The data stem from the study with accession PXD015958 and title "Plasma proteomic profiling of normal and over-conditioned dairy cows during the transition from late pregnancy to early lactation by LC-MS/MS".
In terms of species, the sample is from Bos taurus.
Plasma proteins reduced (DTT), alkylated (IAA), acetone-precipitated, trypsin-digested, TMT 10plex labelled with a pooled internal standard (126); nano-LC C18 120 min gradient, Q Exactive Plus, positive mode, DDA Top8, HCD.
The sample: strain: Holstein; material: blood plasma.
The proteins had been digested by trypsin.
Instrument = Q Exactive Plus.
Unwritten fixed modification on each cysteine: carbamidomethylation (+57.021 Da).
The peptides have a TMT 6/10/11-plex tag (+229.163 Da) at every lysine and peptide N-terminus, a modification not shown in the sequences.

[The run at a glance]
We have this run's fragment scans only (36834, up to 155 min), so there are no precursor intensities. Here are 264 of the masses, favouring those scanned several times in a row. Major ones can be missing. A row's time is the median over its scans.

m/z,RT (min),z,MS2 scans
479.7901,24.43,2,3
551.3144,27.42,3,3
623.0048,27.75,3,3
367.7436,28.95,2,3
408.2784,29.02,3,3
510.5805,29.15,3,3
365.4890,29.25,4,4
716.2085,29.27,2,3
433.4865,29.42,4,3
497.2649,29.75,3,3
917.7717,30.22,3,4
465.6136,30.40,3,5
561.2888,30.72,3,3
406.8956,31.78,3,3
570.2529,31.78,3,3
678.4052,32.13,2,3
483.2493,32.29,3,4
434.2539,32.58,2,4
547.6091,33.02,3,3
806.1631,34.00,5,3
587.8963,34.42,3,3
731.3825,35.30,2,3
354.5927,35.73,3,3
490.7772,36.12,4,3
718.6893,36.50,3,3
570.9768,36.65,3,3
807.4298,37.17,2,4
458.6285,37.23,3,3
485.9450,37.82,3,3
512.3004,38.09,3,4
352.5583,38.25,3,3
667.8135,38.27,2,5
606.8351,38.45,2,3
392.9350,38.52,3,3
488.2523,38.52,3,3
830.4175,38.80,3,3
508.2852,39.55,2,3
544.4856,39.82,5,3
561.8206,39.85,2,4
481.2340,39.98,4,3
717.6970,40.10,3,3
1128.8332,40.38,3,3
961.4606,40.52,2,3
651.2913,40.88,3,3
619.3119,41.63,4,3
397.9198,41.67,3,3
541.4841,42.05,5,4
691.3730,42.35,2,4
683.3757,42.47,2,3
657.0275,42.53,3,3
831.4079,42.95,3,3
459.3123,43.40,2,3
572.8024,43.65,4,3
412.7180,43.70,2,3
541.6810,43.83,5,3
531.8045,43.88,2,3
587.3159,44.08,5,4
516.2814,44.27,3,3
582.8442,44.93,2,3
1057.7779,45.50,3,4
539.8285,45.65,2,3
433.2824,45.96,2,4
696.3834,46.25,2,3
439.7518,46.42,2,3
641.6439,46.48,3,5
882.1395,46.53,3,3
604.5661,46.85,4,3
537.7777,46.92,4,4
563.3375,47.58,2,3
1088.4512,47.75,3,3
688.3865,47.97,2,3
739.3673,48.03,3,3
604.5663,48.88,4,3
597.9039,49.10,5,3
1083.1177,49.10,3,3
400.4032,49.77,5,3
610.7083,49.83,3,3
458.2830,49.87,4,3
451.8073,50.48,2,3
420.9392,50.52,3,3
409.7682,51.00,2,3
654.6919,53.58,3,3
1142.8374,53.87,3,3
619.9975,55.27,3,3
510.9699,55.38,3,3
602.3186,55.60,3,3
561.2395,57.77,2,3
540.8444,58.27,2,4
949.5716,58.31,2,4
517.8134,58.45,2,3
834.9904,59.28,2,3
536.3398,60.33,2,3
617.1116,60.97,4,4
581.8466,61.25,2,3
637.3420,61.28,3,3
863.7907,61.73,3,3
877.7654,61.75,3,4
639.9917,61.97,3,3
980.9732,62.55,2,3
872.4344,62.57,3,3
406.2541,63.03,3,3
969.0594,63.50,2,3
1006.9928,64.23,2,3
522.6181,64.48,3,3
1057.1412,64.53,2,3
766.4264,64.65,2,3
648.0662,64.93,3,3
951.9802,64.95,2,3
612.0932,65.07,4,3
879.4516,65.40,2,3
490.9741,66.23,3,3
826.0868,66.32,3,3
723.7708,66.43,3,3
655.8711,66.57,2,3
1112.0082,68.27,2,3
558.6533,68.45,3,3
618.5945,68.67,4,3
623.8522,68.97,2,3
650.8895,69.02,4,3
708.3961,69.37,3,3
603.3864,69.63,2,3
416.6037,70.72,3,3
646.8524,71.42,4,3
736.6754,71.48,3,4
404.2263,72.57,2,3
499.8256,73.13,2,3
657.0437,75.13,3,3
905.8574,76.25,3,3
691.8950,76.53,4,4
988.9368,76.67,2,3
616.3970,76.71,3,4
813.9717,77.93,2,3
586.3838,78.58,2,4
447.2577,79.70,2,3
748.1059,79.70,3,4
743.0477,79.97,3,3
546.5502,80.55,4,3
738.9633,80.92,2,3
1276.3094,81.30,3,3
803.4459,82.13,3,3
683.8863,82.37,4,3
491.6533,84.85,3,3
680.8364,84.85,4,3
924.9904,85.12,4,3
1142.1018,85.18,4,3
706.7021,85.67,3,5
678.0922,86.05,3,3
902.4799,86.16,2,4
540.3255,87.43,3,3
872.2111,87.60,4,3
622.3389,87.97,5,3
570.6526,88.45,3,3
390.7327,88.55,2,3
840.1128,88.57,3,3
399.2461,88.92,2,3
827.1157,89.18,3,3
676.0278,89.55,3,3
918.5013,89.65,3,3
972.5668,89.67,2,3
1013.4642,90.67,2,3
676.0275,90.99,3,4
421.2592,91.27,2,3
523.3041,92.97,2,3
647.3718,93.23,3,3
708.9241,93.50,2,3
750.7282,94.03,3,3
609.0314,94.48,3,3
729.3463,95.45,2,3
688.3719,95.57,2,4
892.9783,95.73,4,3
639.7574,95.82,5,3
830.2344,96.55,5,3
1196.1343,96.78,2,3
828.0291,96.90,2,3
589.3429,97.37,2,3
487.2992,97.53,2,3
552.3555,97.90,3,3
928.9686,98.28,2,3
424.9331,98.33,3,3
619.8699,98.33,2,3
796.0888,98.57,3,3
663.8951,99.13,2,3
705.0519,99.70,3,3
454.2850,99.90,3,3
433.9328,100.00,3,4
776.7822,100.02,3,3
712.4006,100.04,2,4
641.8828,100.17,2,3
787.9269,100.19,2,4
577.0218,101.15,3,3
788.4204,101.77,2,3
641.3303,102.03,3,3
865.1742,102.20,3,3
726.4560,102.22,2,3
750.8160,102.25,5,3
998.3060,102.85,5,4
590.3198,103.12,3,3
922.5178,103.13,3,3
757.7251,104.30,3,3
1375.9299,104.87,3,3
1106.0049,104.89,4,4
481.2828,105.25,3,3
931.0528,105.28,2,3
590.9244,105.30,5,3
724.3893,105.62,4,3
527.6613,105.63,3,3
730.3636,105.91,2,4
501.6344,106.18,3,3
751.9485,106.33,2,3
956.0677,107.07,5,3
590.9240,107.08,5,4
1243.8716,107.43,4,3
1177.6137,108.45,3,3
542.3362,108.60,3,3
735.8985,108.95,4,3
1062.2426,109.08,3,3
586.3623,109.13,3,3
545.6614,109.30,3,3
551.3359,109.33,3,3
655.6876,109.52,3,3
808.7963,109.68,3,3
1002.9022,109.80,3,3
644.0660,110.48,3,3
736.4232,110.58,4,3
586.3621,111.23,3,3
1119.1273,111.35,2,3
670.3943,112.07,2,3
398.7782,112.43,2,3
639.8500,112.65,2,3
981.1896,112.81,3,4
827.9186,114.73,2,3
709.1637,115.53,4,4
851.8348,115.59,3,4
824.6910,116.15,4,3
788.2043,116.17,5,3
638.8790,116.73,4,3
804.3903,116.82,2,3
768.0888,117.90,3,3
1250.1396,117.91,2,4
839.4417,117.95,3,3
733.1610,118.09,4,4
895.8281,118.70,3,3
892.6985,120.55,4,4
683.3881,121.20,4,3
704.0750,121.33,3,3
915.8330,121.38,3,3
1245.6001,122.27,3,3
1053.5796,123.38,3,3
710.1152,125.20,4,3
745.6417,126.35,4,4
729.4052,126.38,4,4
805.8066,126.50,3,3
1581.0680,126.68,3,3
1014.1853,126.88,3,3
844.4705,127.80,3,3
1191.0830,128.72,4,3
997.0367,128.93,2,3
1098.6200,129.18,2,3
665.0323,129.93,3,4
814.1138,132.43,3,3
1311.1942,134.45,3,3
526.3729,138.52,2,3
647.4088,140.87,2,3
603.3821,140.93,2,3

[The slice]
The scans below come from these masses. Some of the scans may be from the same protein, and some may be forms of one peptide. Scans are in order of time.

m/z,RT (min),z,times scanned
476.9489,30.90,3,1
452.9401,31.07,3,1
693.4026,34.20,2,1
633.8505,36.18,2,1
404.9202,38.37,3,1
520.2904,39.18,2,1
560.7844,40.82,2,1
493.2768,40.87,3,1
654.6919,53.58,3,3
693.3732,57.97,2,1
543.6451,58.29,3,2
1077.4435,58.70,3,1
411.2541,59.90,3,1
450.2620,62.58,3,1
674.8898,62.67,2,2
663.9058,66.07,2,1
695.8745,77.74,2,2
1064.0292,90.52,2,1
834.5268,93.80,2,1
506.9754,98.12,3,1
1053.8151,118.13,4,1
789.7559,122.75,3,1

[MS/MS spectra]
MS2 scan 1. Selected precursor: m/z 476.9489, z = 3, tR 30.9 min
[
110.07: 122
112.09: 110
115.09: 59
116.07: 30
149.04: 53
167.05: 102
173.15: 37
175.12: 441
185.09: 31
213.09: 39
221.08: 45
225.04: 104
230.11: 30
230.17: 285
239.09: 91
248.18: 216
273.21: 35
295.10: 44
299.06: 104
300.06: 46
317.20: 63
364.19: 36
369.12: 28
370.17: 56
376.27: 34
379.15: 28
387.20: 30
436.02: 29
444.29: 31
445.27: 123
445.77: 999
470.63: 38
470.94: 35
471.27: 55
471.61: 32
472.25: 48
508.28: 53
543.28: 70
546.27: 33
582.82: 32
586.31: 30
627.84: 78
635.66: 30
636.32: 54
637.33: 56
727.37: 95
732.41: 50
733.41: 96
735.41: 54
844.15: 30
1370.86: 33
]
Candidate sequences: unassigned

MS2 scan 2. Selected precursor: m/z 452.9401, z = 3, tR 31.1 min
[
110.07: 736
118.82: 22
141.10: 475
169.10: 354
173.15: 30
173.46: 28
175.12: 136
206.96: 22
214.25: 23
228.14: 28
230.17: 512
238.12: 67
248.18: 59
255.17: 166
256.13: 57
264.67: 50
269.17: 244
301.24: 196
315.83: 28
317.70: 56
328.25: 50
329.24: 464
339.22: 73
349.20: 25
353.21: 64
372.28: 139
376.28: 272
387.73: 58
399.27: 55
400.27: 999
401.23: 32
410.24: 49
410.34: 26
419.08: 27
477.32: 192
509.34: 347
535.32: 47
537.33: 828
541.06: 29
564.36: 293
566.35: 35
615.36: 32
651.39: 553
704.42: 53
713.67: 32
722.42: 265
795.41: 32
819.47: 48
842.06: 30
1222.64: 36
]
Candidate sequences:
1) GLHPSTTGK picked at isotope +1 [0.70]
Marked peaks: 376.28 (y1); 722.42 (y5); 819.47 (y6); 410.24 (y6 2+); 535.32 (y8 2+); 400.27 (b2); 537.33 (b3); 269.17 (b3 2+); 317.70 (b4 2+); 704.42 (y5-H2O); 401.23 (y6-H2O 2+); 372.28 (a2); 509.34 (a3); 110.07 (H immonium); 230.17 (whole tag)

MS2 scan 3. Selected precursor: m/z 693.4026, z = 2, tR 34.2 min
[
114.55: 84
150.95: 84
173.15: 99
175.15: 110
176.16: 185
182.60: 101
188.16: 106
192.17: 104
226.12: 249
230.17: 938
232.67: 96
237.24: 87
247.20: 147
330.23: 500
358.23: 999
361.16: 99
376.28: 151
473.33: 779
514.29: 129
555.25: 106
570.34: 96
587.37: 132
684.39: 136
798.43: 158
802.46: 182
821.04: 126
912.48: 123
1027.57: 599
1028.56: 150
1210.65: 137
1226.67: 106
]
Candidate sequences:
1) QPQSQNPK picked at isotope +1 [0.98]
From: Glycosylation-dependent cell adhesion molecule 1 (GLYCAM1, P80195)
Marked peaks: 376.28 (y1); 473.33 (y2); 587.37 (y3); 802.46 (y5); 1027.57 (y7); 514.29 (y7 2+); 358.23 (b1); 798.43 (b5); 912.48 (b6); 330.23 (a1); 684.39 (p-NH3 2+); 226.12 (int(PQ)); 555.25 (int(PQSQN)); 230.17 (whole tag)

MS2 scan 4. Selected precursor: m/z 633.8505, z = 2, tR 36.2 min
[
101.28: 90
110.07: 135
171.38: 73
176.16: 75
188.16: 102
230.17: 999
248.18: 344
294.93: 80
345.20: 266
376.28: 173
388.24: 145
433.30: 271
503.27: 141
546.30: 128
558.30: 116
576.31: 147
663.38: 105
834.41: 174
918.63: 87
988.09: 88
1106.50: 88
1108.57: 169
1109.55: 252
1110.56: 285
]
Candidate sequences:
1) DASTTEGK [0.99]
From: Glycosylation-dependent cell adhesion molecule 1 (GLYCAM1, P80195)
Marked peaks: 376.28 (y1); 433.30 (y2); 663.38 (y4); 345.20 (b1); 503.27 (b3); 834.41 (b6); 388.24 (a2); 230.17 (whole tag)

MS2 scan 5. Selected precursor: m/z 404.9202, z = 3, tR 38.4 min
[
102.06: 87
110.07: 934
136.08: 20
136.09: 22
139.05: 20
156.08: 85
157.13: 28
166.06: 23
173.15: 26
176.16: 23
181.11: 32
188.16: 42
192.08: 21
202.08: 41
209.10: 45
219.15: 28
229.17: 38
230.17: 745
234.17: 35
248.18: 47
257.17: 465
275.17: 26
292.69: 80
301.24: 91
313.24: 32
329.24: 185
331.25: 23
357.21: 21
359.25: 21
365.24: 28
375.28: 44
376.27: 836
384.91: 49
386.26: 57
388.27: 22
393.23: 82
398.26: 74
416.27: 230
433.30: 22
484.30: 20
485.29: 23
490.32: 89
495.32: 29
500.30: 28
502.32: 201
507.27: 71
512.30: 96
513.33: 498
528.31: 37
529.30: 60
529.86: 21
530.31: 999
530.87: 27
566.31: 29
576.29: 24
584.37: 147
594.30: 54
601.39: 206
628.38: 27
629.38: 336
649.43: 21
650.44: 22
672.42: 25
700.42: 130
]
Candidate sequences:
1) VSNVAHK [0.99]
From: Thyroxine-binding globulin (SERPINA7, Q9TT36)
Marked peaks: 376.27 (y1); 513.33 (y2); 257.17 (y2 2+); 584.37 (y3); 292.69 (y3 2+); 329.24 (b1); 416.27 (b2); 530.31 (b3); 629.38 (b4); 700.42 (b5); 359.25 (y1-NH3); 495.32 (y2-H2O); 398.26 (b2-H2O); 512.30 (b3-H2O); 301.24 (a1); 388.27 (a2); 502.32 (a3); 601.39 (a4); 672.42 (a5); 181.11 (int(AH-CO)); 202.08 (int(SN)); 209.10 (int(AH)); 110.07 (H immonium); 230.17 (whole tag)

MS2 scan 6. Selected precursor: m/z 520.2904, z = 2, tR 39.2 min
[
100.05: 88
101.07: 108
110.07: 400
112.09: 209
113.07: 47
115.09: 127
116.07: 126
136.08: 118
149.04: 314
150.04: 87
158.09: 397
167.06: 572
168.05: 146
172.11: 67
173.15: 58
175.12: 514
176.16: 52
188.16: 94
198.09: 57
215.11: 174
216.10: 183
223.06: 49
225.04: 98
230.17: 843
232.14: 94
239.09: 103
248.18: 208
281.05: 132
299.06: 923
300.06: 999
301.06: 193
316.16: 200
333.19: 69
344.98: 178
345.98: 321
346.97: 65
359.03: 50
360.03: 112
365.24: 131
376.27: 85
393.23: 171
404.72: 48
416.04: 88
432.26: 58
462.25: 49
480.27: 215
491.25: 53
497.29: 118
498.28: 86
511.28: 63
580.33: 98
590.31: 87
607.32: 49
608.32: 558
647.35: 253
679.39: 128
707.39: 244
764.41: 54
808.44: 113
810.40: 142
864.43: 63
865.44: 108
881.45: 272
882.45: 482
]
Candidate sequences:
1) YSQVTGR [0.99]
From: Hepatitis A virus cellular receptor 1 (MGC137099, Q2KII3)
Marked peaks: 175.12 (y1); 232.14 (y2); 333.19 (y3); 432.26 (y4); 647.35 (y6); 393.23 (b1); 480.27 (b2); 608.32 (b3); 707.39 (b4); 808.44 (b5); 158.09 (y1-NH3); 215.11 (y2-NH3); 316.16 (y3-NH3); 462.25 (b2-H2O); 590.31 (b3-H2O); 365.24 (a1); 580.33 (a3); 679.39 (a4); 511.28 (p-H2O 2+); 101.07 (Q immonium); 112.09 (R-NH3 immonium); 136.08 (Y immonium); 230.17 (whole tag)

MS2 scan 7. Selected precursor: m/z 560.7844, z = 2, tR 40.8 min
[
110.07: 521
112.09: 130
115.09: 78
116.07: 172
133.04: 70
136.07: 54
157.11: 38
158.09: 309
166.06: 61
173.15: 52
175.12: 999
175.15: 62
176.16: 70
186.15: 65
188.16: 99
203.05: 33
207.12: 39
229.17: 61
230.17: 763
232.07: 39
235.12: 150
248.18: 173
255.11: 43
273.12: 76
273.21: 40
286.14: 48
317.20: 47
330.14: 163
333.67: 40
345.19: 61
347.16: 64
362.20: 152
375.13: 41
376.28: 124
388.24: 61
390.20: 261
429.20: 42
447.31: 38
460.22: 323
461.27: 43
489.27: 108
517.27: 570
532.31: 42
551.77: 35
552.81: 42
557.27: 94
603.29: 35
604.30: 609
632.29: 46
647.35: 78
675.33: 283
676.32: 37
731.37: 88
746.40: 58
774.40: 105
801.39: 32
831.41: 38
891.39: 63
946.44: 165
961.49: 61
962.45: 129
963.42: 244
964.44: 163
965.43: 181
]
Candidate sequences:
1) CVDAVGDR [0.99]
From: Complement component C9 (C9, Q3MHN2)
Marked peaks: 175.12 (y1); 347.16 (y3); 517.27 (y5); 632.29 (y6); 731.37 (y7); 390.20 (b1); 489.27 (b2); 604.30 (b3); 675.33 (b4); 774.40 (b5); 946.44 (b7); 157.11 (y1-H2O); 158.09 (y1-NH3); 273.12 (y2-NH3); 330.14 (y3-NH3); 429.20 (y4-NH3); 362.20 (a1); 461.27 (a2); 746.40 (a5); 286.14 (int(VDA)); 112.09 (R-NH3 immonium); 133.04 (C(cam) immonium); 230.17 (whole tag)

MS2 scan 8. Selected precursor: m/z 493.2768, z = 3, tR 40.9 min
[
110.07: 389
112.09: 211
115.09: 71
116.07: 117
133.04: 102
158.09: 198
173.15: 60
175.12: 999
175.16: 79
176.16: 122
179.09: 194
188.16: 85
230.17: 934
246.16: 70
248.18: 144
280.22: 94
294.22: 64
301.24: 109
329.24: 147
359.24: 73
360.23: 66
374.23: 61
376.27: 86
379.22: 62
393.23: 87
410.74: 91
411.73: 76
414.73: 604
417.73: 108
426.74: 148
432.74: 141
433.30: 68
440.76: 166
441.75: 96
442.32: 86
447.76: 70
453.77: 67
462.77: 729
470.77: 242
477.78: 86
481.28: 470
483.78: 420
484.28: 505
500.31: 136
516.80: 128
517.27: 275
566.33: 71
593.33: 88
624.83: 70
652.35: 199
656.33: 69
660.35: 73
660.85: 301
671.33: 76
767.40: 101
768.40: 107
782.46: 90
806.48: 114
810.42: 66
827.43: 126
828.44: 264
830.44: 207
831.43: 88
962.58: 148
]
Candidate sequences:
1) KCVDAVGDR [0.98]
From: Complement component C9 (C9, Q3MHN2)
Marked peaks: 175.12 (y1); 517.27 (y5); 294.22 (b1 2+); 374.23 (b2 2+); 481.28 (b4 2+); 516.80 (b5 2+); 566.33 (b6 2+); 652.35 (b8 2+); 158.09 (y1-NH3); 112.09 (R-NH3 immonium); 133.04 (C(cam) immonium); 230.17 (whole tag)

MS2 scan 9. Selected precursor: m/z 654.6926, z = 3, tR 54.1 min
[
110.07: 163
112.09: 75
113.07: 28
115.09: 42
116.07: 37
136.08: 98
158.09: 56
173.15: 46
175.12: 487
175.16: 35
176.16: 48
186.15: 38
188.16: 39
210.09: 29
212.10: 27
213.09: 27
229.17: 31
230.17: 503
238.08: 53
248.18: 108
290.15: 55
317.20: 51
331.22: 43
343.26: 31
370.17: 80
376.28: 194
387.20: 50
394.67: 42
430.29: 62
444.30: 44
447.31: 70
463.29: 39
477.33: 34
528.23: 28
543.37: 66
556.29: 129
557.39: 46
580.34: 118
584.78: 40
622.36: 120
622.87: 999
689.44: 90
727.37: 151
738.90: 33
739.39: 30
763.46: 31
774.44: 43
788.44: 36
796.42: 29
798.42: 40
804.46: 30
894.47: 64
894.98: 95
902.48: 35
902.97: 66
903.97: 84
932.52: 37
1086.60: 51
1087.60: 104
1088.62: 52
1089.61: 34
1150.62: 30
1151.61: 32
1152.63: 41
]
Candidate sequences:
1) TIVYGTTNRPSGVPDR [0.75]
Marked peaks: 175.12 (y1); 290.15 (y2); 387.20 (y3); 727.37 (y7); 331.22 (b1); 444.30 (b2); 543.37 (b3); 763.46 (b5); 738.90 (b12 2+); 788.44 (b13 2+); 894.47 (b15 2+); 158.09 (y1-NH3); 370.17 (y3-NH3); 112.09 (R-NH3 immonium); 136.08 (Y immonium); 230.17 (whole tag); 894.98 (b15 2+ iso1)

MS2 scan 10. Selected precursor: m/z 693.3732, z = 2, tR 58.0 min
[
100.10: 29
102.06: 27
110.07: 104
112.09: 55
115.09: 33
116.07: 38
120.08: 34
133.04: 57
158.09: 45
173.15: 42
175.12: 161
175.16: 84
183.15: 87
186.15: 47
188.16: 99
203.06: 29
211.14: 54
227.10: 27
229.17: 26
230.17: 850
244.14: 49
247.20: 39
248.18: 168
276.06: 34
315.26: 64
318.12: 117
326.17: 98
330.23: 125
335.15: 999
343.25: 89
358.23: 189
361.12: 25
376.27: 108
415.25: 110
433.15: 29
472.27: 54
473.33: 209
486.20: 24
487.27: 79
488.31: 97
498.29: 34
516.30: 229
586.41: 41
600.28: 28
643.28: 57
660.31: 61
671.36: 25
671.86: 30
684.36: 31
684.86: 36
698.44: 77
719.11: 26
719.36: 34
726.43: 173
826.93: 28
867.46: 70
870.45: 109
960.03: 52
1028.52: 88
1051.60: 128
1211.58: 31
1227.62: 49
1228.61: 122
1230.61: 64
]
Candidate sequences:
1) QGTPLPIDCR [0.99]
From: Complement component C9 (C9, Q3MHN2)
Marked peaks: 175.12 (y1); 335.15 (y2); 660.31 (y5); 870.45 (y7); 1028.52 (y9); 358.23 (b1); 415.25 (b2); 516.30 (b3); 726.43 (b5); 1051.60 (b8); 158.09 (y1-NH3); 318.12 (y2-NH3); 433.15 (y3-NH3); 643.28 (y5-NH3); 498.29 (b3-H2O); 330.23 (a1); 488.31 (a3); 698.44 (a5); 684.36 (p-H2O 2+); 684.86 (p-NH3 2+); 183.15 (int(PL-CO)); 211.14 (int(PL)); 276.06 (int(DC)); 326.17 (int(PID)); 486.20 (int(PIDC)); 112.09 (R-NH3 immonium); 133.04 (C(cam) immonium); 230.17 (whole tag)

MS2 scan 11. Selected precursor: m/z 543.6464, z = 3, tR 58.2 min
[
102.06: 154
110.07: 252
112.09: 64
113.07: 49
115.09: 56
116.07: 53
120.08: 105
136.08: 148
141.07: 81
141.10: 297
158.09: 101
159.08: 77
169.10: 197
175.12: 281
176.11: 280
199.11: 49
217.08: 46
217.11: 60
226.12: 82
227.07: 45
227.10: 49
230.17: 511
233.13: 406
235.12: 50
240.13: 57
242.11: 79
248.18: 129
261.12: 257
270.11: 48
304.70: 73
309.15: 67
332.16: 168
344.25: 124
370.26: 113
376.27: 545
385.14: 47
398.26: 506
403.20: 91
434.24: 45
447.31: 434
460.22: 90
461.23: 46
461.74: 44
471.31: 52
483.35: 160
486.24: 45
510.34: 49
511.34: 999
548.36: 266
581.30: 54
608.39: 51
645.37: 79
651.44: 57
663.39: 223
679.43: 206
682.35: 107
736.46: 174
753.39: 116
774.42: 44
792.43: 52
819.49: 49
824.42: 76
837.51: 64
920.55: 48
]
Candidate sequences:
1) PALPAGTEDTAK [0.99]
From: Gelsolin (GSN, Q3SX14)
Marked peaks: 376.27 (y1); 447.31 (y2); 548.36 (y3); 663.39 (y4); 792.43 (y5); 398.26 (b2); 511.34 (b3); 608.39 (b4); 679.43 (b5); 736.46 (b6); 837.51 (b7); 645.37 (y4-H2O); 774.42 (y5-H2O); 819.49 (b7-H2O); 370.26 (a2); 483.35 (a3); 651.44 (a5); 141.07 (int(GT-H2O)); 141.10 (int(PA-CO)); 159.08 (int(GT)); 169.10 (int(PA)); 217.08 (int(DT)); 226.12 (int(PAG)); 102.06 (E immonium); 230.17 (whole tag)

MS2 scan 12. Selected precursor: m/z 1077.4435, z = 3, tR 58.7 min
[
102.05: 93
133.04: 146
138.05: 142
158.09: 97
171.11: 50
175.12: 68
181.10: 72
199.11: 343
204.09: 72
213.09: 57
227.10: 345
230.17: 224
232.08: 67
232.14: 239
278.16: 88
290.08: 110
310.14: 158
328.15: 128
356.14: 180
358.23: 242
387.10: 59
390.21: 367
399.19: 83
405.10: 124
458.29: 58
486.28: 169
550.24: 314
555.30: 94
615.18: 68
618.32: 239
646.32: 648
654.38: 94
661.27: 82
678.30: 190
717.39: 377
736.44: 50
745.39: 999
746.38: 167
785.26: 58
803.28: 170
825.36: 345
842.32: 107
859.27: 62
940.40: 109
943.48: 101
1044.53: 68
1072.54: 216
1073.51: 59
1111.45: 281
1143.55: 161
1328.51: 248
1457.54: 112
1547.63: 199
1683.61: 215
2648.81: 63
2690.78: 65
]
Candidate sequences:
1) QQCVPTEACEDPEEGCGNDFQCGTGR [0.99]
From: Complement component C9 (C9, Q3MHN2)
Marked peaks: 175.12 (y1); 232.14 (y2); 390.21 (y4); 550.24 (y5); 678.30 (y6); 825.36 (y7); 940.40 (y8); 1111.45 (y10); 1328.51 (y12); 1457.54 (y13); 842.32 (y15 2+); 358.23 (b1); 486.28 (b2); 646.32 (b3); 745.39 (b4); 943.48 (b6); 1072.54 (b7); 158.09 (y1-NH3); 661.27 (y6-NH3); 458.29 (a2); 618.32 (a3); 717.39 (a4); 1044.53 (a7); 171.11 (int(PT-CO)); 181.10 (int(PT-H2O)); 199.11 (int(PT)); 213.09 (int(DP)); 227.10 (int(PE)); 232.08 (int(AC)); 290.08 (int(CE)); 310.14 (int(PTE-H2O)); 328.15 (int(PTE)); 356.14 (int(PEE)); 399.19 (int(PTEA)); 405.10 (int(CED)); 102.05 (E immonium); 133.04 (C(cam) immonium); 230.17 (whole tag)

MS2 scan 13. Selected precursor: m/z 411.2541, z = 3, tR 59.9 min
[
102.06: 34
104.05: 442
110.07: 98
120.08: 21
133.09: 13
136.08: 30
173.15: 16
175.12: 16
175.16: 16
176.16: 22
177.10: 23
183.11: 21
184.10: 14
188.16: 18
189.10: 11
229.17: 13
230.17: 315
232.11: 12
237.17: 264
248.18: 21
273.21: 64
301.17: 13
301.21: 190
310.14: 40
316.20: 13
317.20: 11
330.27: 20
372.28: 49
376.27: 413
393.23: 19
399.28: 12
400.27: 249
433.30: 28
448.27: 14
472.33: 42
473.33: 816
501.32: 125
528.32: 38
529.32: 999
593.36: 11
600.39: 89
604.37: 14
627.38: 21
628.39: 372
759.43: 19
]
Candidate sequences:
1) AVEVMPK [0.99]
From: Gelsolin (GSN, Q3SX14)
Marked peaks: 376.27 (y1); 473.33 (y2); 237.17 (y2 2+); 604.37 (y3); 301.21 (b1); 400.27 (b2); 529.32 (b3); 628.39 (b4); 759.43 (b5); 273.21 (a1); 372.28 (a2); 501.32 (a3); 600.39 (a4); 102.06 (E immonium); 104.05 (M immonium); 230.17 (whole tag)

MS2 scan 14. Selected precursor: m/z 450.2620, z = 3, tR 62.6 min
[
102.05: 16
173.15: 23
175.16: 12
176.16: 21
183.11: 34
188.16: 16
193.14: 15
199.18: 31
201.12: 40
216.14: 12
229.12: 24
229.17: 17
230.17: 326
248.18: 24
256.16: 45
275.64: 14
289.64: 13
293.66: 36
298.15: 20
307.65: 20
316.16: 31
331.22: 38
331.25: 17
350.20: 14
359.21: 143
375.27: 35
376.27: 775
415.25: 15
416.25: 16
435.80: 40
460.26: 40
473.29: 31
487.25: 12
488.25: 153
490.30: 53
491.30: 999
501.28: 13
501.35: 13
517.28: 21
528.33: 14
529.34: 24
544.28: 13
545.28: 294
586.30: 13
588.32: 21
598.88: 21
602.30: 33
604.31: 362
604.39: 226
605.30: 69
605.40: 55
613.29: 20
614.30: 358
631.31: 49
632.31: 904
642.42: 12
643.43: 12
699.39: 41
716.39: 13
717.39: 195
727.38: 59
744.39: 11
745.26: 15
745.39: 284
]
Candidate sequences:
1) EEGSLLDK [0.99]
From: Apolipoprotein C-III (APOC3, P19035)
Marked peaks: 376.27 (y1); 491.30 (y2); 604.39 (y3); 359.21 (b1); 488.25 (b2); 545.28 (b3); 632.31 (b4); 745.39 (b5); 473.29 (y2-H2O); 614.30 (b4-H2O); 727.38 (b5-H2O); 331.22 (a1); 460.26 (a2); 517.28 (a3); 604.31 (a4); 717.39 (a5); 183.11 (int(SL-H2O)); 201.12 (int(SL)); 229.12 (int(LD)); 102.05 (E immonium); 230.17 (whole tag)

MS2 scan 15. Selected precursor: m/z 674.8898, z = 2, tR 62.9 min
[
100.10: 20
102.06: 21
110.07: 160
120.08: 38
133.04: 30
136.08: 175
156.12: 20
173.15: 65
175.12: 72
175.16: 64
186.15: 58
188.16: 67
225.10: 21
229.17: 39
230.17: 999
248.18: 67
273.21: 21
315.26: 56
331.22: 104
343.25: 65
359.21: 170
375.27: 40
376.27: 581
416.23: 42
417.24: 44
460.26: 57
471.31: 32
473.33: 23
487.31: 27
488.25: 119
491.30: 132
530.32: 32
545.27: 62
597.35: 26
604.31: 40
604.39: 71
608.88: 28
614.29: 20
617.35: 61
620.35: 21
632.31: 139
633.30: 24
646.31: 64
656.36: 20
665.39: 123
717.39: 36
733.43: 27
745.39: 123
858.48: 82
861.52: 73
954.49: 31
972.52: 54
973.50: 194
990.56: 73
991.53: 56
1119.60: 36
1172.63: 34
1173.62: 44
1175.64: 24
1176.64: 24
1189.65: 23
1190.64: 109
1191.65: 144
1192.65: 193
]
Same neutral mass as scan 14, in a different charge state and at about the same time. Shared peaks include that scan's b1, b2, b3, b4, b5, y1 and y2.
Candidate sequences:
1) EEGSLLDK [0.99]
From: Apolipoprotein C-III (APOC3, P19035)
Marked peaks: 376.27 (y1); 491.30 (y2); 861.52 (y6); 990.56 (y7); 359.21 (b1); 488.25 (b2); 545.27 (b3); 632.31 (b4); 745.39 (b5); 858.48 (b6); 973.50 (b7); 614.29 (b4-H2O); 331.22 (a1); 460.26 (a2); 604.31 (a4); 717.39 (a5); 102.06 (E immonium); 230.17 (whole tag)

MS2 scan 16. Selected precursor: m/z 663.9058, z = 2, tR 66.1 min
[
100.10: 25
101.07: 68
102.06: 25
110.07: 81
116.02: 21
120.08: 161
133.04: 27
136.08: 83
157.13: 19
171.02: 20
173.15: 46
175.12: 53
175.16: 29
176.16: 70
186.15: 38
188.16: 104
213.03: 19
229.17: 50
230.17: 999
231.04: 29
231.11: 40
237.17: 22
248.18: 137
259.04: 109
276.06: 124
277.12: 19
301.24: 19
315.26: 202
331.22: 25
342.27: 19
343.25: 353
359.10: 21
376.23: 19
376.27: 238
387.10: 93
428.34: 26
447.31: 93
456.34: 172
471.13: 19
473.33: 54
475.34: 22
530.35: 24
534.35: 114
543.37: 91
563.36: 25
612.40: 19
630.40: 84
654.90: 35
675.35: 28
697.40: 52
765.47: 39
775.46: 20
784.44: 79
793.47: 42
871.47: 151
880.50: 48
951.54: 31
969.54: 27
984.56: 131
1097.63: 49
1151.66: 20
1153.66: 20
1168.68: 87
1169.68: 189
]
Candidate sequences:
1) LLSSYSAK [0.99]
From: Complement component C9 (C9, Q3MHN2)
Marked peaks: 376.27 (y1); 447.31 (y2); 534.35 (y3); 697.40 (y4); 784.44 (y5); 871.47 (y6); 984.56 (y7); 343.25 (b1); 456.34 (b2); 543.37 (b3); 630.40 (b4); 793.47 (b5); 880.50 (b6); 951.54 (b7); 612.40 (b4-H2O); 775.46 (b5-H2O); 315.26 (a1); 428.34 (a2); 765.47 (a5); 654.90 (p-H2O 2+); 136.08 (Y immonium); 230.17 (whole tag)

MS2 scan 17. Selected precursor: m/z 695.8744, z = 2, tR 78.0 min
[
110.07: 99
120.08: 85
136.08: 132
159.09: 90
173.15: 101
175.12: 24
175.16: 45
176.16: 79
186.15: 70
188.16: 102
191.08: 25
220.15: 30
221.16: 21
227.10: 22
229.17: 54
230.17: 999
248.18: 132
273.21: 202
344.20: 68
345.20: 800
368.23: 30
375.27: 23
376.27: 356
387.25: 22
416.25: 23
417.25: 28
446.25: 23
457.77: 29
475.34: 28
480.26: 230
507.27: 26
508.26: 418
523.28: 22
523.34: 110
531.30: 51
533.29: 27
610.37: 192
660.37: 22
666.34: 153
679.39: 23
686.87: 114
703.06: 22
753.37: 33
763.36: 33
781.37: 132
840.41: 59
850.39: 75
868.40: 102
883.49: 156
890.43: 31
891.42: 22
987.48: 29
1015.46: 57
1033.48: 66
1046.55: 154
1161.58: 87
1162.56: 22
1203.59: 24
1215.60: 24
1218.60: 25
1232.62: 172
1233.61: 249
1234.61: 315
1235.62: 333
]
Candidate sequences:
1) DYWSSFK [0.98]
From: Apolipoprotein C-III (APOC3, P19035)
Marked peaks: 376.27 (y1); 523.34 (y2); 610.37 (y3); 883.49 (y5); 1046.55 (y6); 345.20 (b1); 508.26 (b2); 781.37 (b4); 868.40 (b5); 1015.46 (b6); 679.39 (y4-H2O); 763.36 (b4-H2O); 850.39 (b5-H2O); 480.26 (a2); 666.34 (a3); 753.37 (a4); 840.41 (a5); 987.48 (a6); 686.87 (p-H2O 2+); 120.08 (F immonium); 136.08 (Y immonium); 159.09 (W immonium); 230.17 (whole tag)

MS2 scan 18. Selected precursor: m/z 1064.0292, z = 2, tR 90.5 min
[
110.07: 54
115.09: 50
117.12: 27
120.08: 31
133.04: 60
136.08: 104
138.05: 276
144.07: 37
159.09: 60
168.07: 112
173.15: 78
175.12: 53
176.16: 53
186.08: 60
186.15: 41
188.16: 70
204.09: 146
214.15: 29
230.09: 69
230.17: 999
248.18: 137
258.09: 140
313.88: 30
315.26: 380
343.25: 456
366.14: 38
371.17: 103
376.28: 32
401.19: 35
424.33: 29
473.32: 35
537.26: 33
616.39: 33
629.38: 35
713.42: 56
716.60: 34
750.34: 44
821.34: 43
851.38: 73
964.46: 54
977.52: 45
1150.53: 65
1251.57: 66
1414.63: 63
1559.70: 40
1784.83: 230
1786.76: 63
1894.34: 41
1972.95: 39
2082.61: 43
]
Candidate sequences:
1) LPCLYTGEITTACWGR [0.99]
From: Hepatitis A virus cellular receptor 1 (MGC137099, Q2KII3)
Marked peaks: 175.12 (y1); 750.34 (y6); 851.38 (y7); 964.46 (y8); 1150.53 (y10); 1251.57 (y11); 1414.63 (y12); 1784.83 (y15); 343.25 (b1); 713.42 (b4); 977.52 (b6); 401.19 (y3-NH3); 315.26 (a1); 371.17 (int(PCL)); 133.04 (C(cam) immonium); 136.08 (Y immonium); 159.09 (W immonium); 230.17 (whole tag)

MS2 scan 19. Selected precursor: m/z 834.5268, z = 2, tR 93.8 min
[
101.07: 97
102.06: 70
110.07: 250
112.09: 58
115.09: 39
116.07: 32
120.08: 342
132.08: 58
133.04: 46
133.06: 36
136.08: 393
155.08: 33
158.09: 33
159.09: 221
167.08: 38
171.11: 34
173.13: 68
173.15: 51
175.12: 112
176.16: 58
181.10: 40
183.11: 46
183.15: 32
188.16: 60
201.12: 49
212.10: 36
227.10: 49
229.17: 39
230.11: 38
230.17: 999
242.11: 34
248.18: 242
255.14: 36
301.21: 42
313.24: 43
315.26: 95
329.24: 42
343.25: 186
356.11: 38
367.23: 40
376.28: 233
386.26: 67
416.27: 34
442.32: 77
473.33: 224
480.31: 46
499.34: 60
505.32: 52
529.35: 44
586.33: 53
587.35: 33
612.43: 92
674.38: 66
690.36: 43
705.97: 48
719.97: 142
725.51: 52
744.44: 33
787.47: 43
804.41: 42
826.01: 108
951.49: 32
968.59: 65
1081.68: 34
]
Candidate sequences:
1) IVGLIQDLKPN [0.99]
From: Thyroxine-binding globulin (SERPINA7, Q9TT36)
Marked peaks: 133.06 (y1); 230.11 (y2); 343.25 (b1); 442.32 (b2); 499.34 (b3); 612.43 (b4); 725.51 (b5); 968.59 (b7); 1081.68 (b8); 719.97 (b9 2+); 212.10 (y2-H2O); 315.26 (a1); 826.01 (p-NH3 2+); 101.07 (Q immonium); 230.17 (whole tag)

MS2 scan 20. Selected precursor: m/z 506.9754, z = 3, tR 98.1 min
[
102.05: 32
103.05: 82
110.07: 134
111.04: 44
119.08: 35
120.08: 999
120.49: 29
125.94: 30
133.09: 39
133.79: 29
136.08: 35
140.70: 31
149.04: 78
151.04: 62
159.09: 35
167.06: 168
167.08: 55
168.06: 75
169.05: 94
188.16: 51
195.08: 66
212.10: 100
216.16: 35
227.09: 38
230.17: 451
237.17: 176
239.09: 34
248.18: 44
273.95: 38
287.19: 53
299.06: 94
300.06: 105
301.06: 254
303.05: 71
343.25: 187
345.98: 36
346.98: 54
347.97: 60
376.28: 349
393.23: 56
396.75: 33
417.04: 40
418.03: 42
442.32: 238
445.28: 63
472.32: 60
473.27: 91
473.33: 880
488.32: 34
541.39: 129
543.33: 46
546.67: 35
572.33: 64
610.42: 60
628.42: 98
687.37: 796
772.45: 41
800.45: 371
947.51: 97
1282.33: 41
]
Candidate sequences:
1) GWVDLFVPK [0.99]
From: Thyroxine-binding globulin (SERPINA7, Q9TT36)
Marked peaks: 376.28 (y1); 473.33 (y2); 237.17 (y2 2+); 287.19 (b1); 473.27 (b2); 572.33 (b3); 687.37 (b4); 800.45 (b5); 947.51 (b6); 445.28 (a2); 120.08 (F immonium); 159.09 (W immonium); 230.17 (whole tag)

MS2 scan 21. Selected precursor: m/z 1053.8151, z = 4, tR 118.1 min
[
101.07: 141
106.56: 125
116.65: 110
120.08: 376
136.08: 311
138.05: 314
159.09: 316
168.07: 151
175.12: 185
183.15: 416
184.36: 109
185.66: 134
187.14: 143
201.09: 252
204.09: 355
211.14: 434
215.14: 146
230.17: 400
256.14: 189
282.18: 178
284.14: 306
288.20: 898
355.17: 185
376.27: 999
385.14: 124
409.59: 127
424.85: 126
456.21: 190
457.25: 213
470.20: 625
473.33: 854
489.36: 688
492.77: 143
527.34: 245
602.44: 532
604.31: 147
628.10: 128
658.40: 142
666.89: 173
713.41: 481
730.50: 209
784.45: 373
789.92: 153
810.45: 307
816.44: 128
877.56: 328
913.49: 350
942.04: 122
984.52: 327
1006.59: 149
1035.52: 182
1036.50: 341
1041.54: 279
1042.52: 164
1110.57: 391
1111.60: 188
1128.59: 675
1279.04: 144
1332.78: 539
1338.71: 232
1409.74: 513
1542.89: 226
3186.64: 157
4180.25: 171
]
Candidate sequences: none found

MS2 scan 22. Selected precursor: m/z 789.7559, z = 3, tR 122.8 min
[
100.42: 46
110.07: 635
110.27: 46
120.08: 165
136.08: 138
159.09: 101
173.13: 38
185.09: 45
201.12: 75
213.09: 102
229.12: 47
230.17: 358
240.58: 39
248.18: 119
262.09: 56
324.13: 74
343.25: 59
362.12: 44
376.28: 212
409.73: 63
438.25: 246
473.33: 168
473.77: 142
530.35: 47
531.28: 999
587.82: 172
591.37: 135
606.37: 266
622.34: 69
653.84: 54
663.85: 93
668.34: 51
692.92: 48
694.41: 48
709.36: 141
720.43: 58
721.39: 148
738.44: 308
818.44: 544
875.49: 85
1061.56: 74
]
Candidate sequences:
1) LFTFHADICTLPDTEK picked at isotope +1 [0.90]
From: Albumin (ALB, P02769)
Marked peaks: 376.28 (y1); 606.37 (y3); 721.39 (y4); 818.44 (y5); 409.73 (y5 2+); 343.25 (b1); 591.37 (b3); 738.44 (b4); 875.49 (b5); 438.25 (b5 2+); 473.77 (b6 2+); 1061.56 (b7); 531.28 (b7 2+); 587.82 (b8 2+); 720.43 (b4-H2O); 709.36 (b10-H2O 2+); 185.09 (int(PD-CO)); 201.12 (int(DI-CO)); 213.09 (int(PD)); 229.12 (int(DI)); 262.09 (int(CT)); 324.13 (int(HAD)); 110.07 (H immonium); 120.08 (F immonium); 230.17 (whole tag)

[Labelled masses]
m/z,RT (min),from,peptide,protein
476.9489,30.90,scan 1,unlabelled,-
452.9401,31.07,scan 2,GLHPSTTGK picked at isotope +1 (uncertain),-
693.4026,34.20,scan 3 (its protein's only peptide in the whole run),QPQSQNPK picked at isotope +1,GLYCAM1 (rests on one peptide)
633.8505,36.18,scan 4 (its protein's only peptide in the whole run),DASTTEGK,GLYCAM1 (rests on one peptide)
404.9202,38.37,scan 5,VSNVAHK,SERPINA7
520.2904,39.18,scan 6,YSQVTGR,Hepatitis A virus cellular receptor 1 (Q2KII3)
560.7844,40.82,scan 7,CVDAVGDR,C9
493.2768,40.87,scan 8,KCVDAVGDR,C9
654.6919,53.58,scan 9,TIVYGTTNRPSGVPDR (uncertain),-
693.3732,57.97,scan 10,QGTPLPIDCR,C9
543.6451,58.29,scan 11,PALPAGTEDTAK,GSN
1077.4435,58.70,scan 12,QQCVPTEACEDPEEGCGNDFQCGTGR,C9
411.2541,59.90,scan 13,AVEVMPK,GSN
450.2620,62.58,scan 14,EEGSLLDK,APOC3
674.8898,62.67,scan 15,EEGSLLDK,APOC3
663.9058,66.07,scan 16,LLSSYSAK,C9
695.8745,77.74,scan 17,DYWSSFK,APOC3
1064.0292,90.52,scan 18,LPCLYTGEITTACWGR,Hepatitis A virus cellular receptor 1 (Q2KII3)
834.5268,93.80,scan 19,IVGLIQDLKPN,SERPINA7
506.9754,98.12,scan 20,GWVDLFVPK,SERPINA7
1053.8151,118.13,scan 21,unlabelled,-
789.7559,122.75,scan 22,LFTFHADICTLPDTEK picked at isotope +1,ALB

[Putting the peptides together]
- Scans 3 and 4: 2 peptides of Glycosylation-dependent cell adhesion molecule 1 (GLYCAM1, P80195). These scans cover residues 75-82 and 110-117 of its 153 residues.
- Scans 5, 19 and 20: 3 peptides of Thyroxine-binding globulin (SERPINA7, Q9TT36). These scans cover residues 183-193, 297-305 and 344-350 of its 411 residues.
- Scans 6 and 18: 2 peptides of Hepatitis A virus cellular receptor 1 (MGC137099, Q2KII3). These scans cover residues 21-27 and 34-49 of its 131 residues.
- Scans 7, 8, 10, 12 and 16: 5 peptides of Complement component C9 (C9, Q3MHN2). These scans cover residues 33-42, 75-109 and 287-294 of its 548 residues.
- Scans 11 and 13: 2 peptides of Gelsolin (GSN, Q3SX14). These scans cover residues 227-238 and 527-533 of its 731 residues.
- Scans 14, 15 and 17: 2 peptides of Apolipoprotein C-III (APOC3, P19035). These scans cover residues 24-31 and 72-78 of its 96 residues.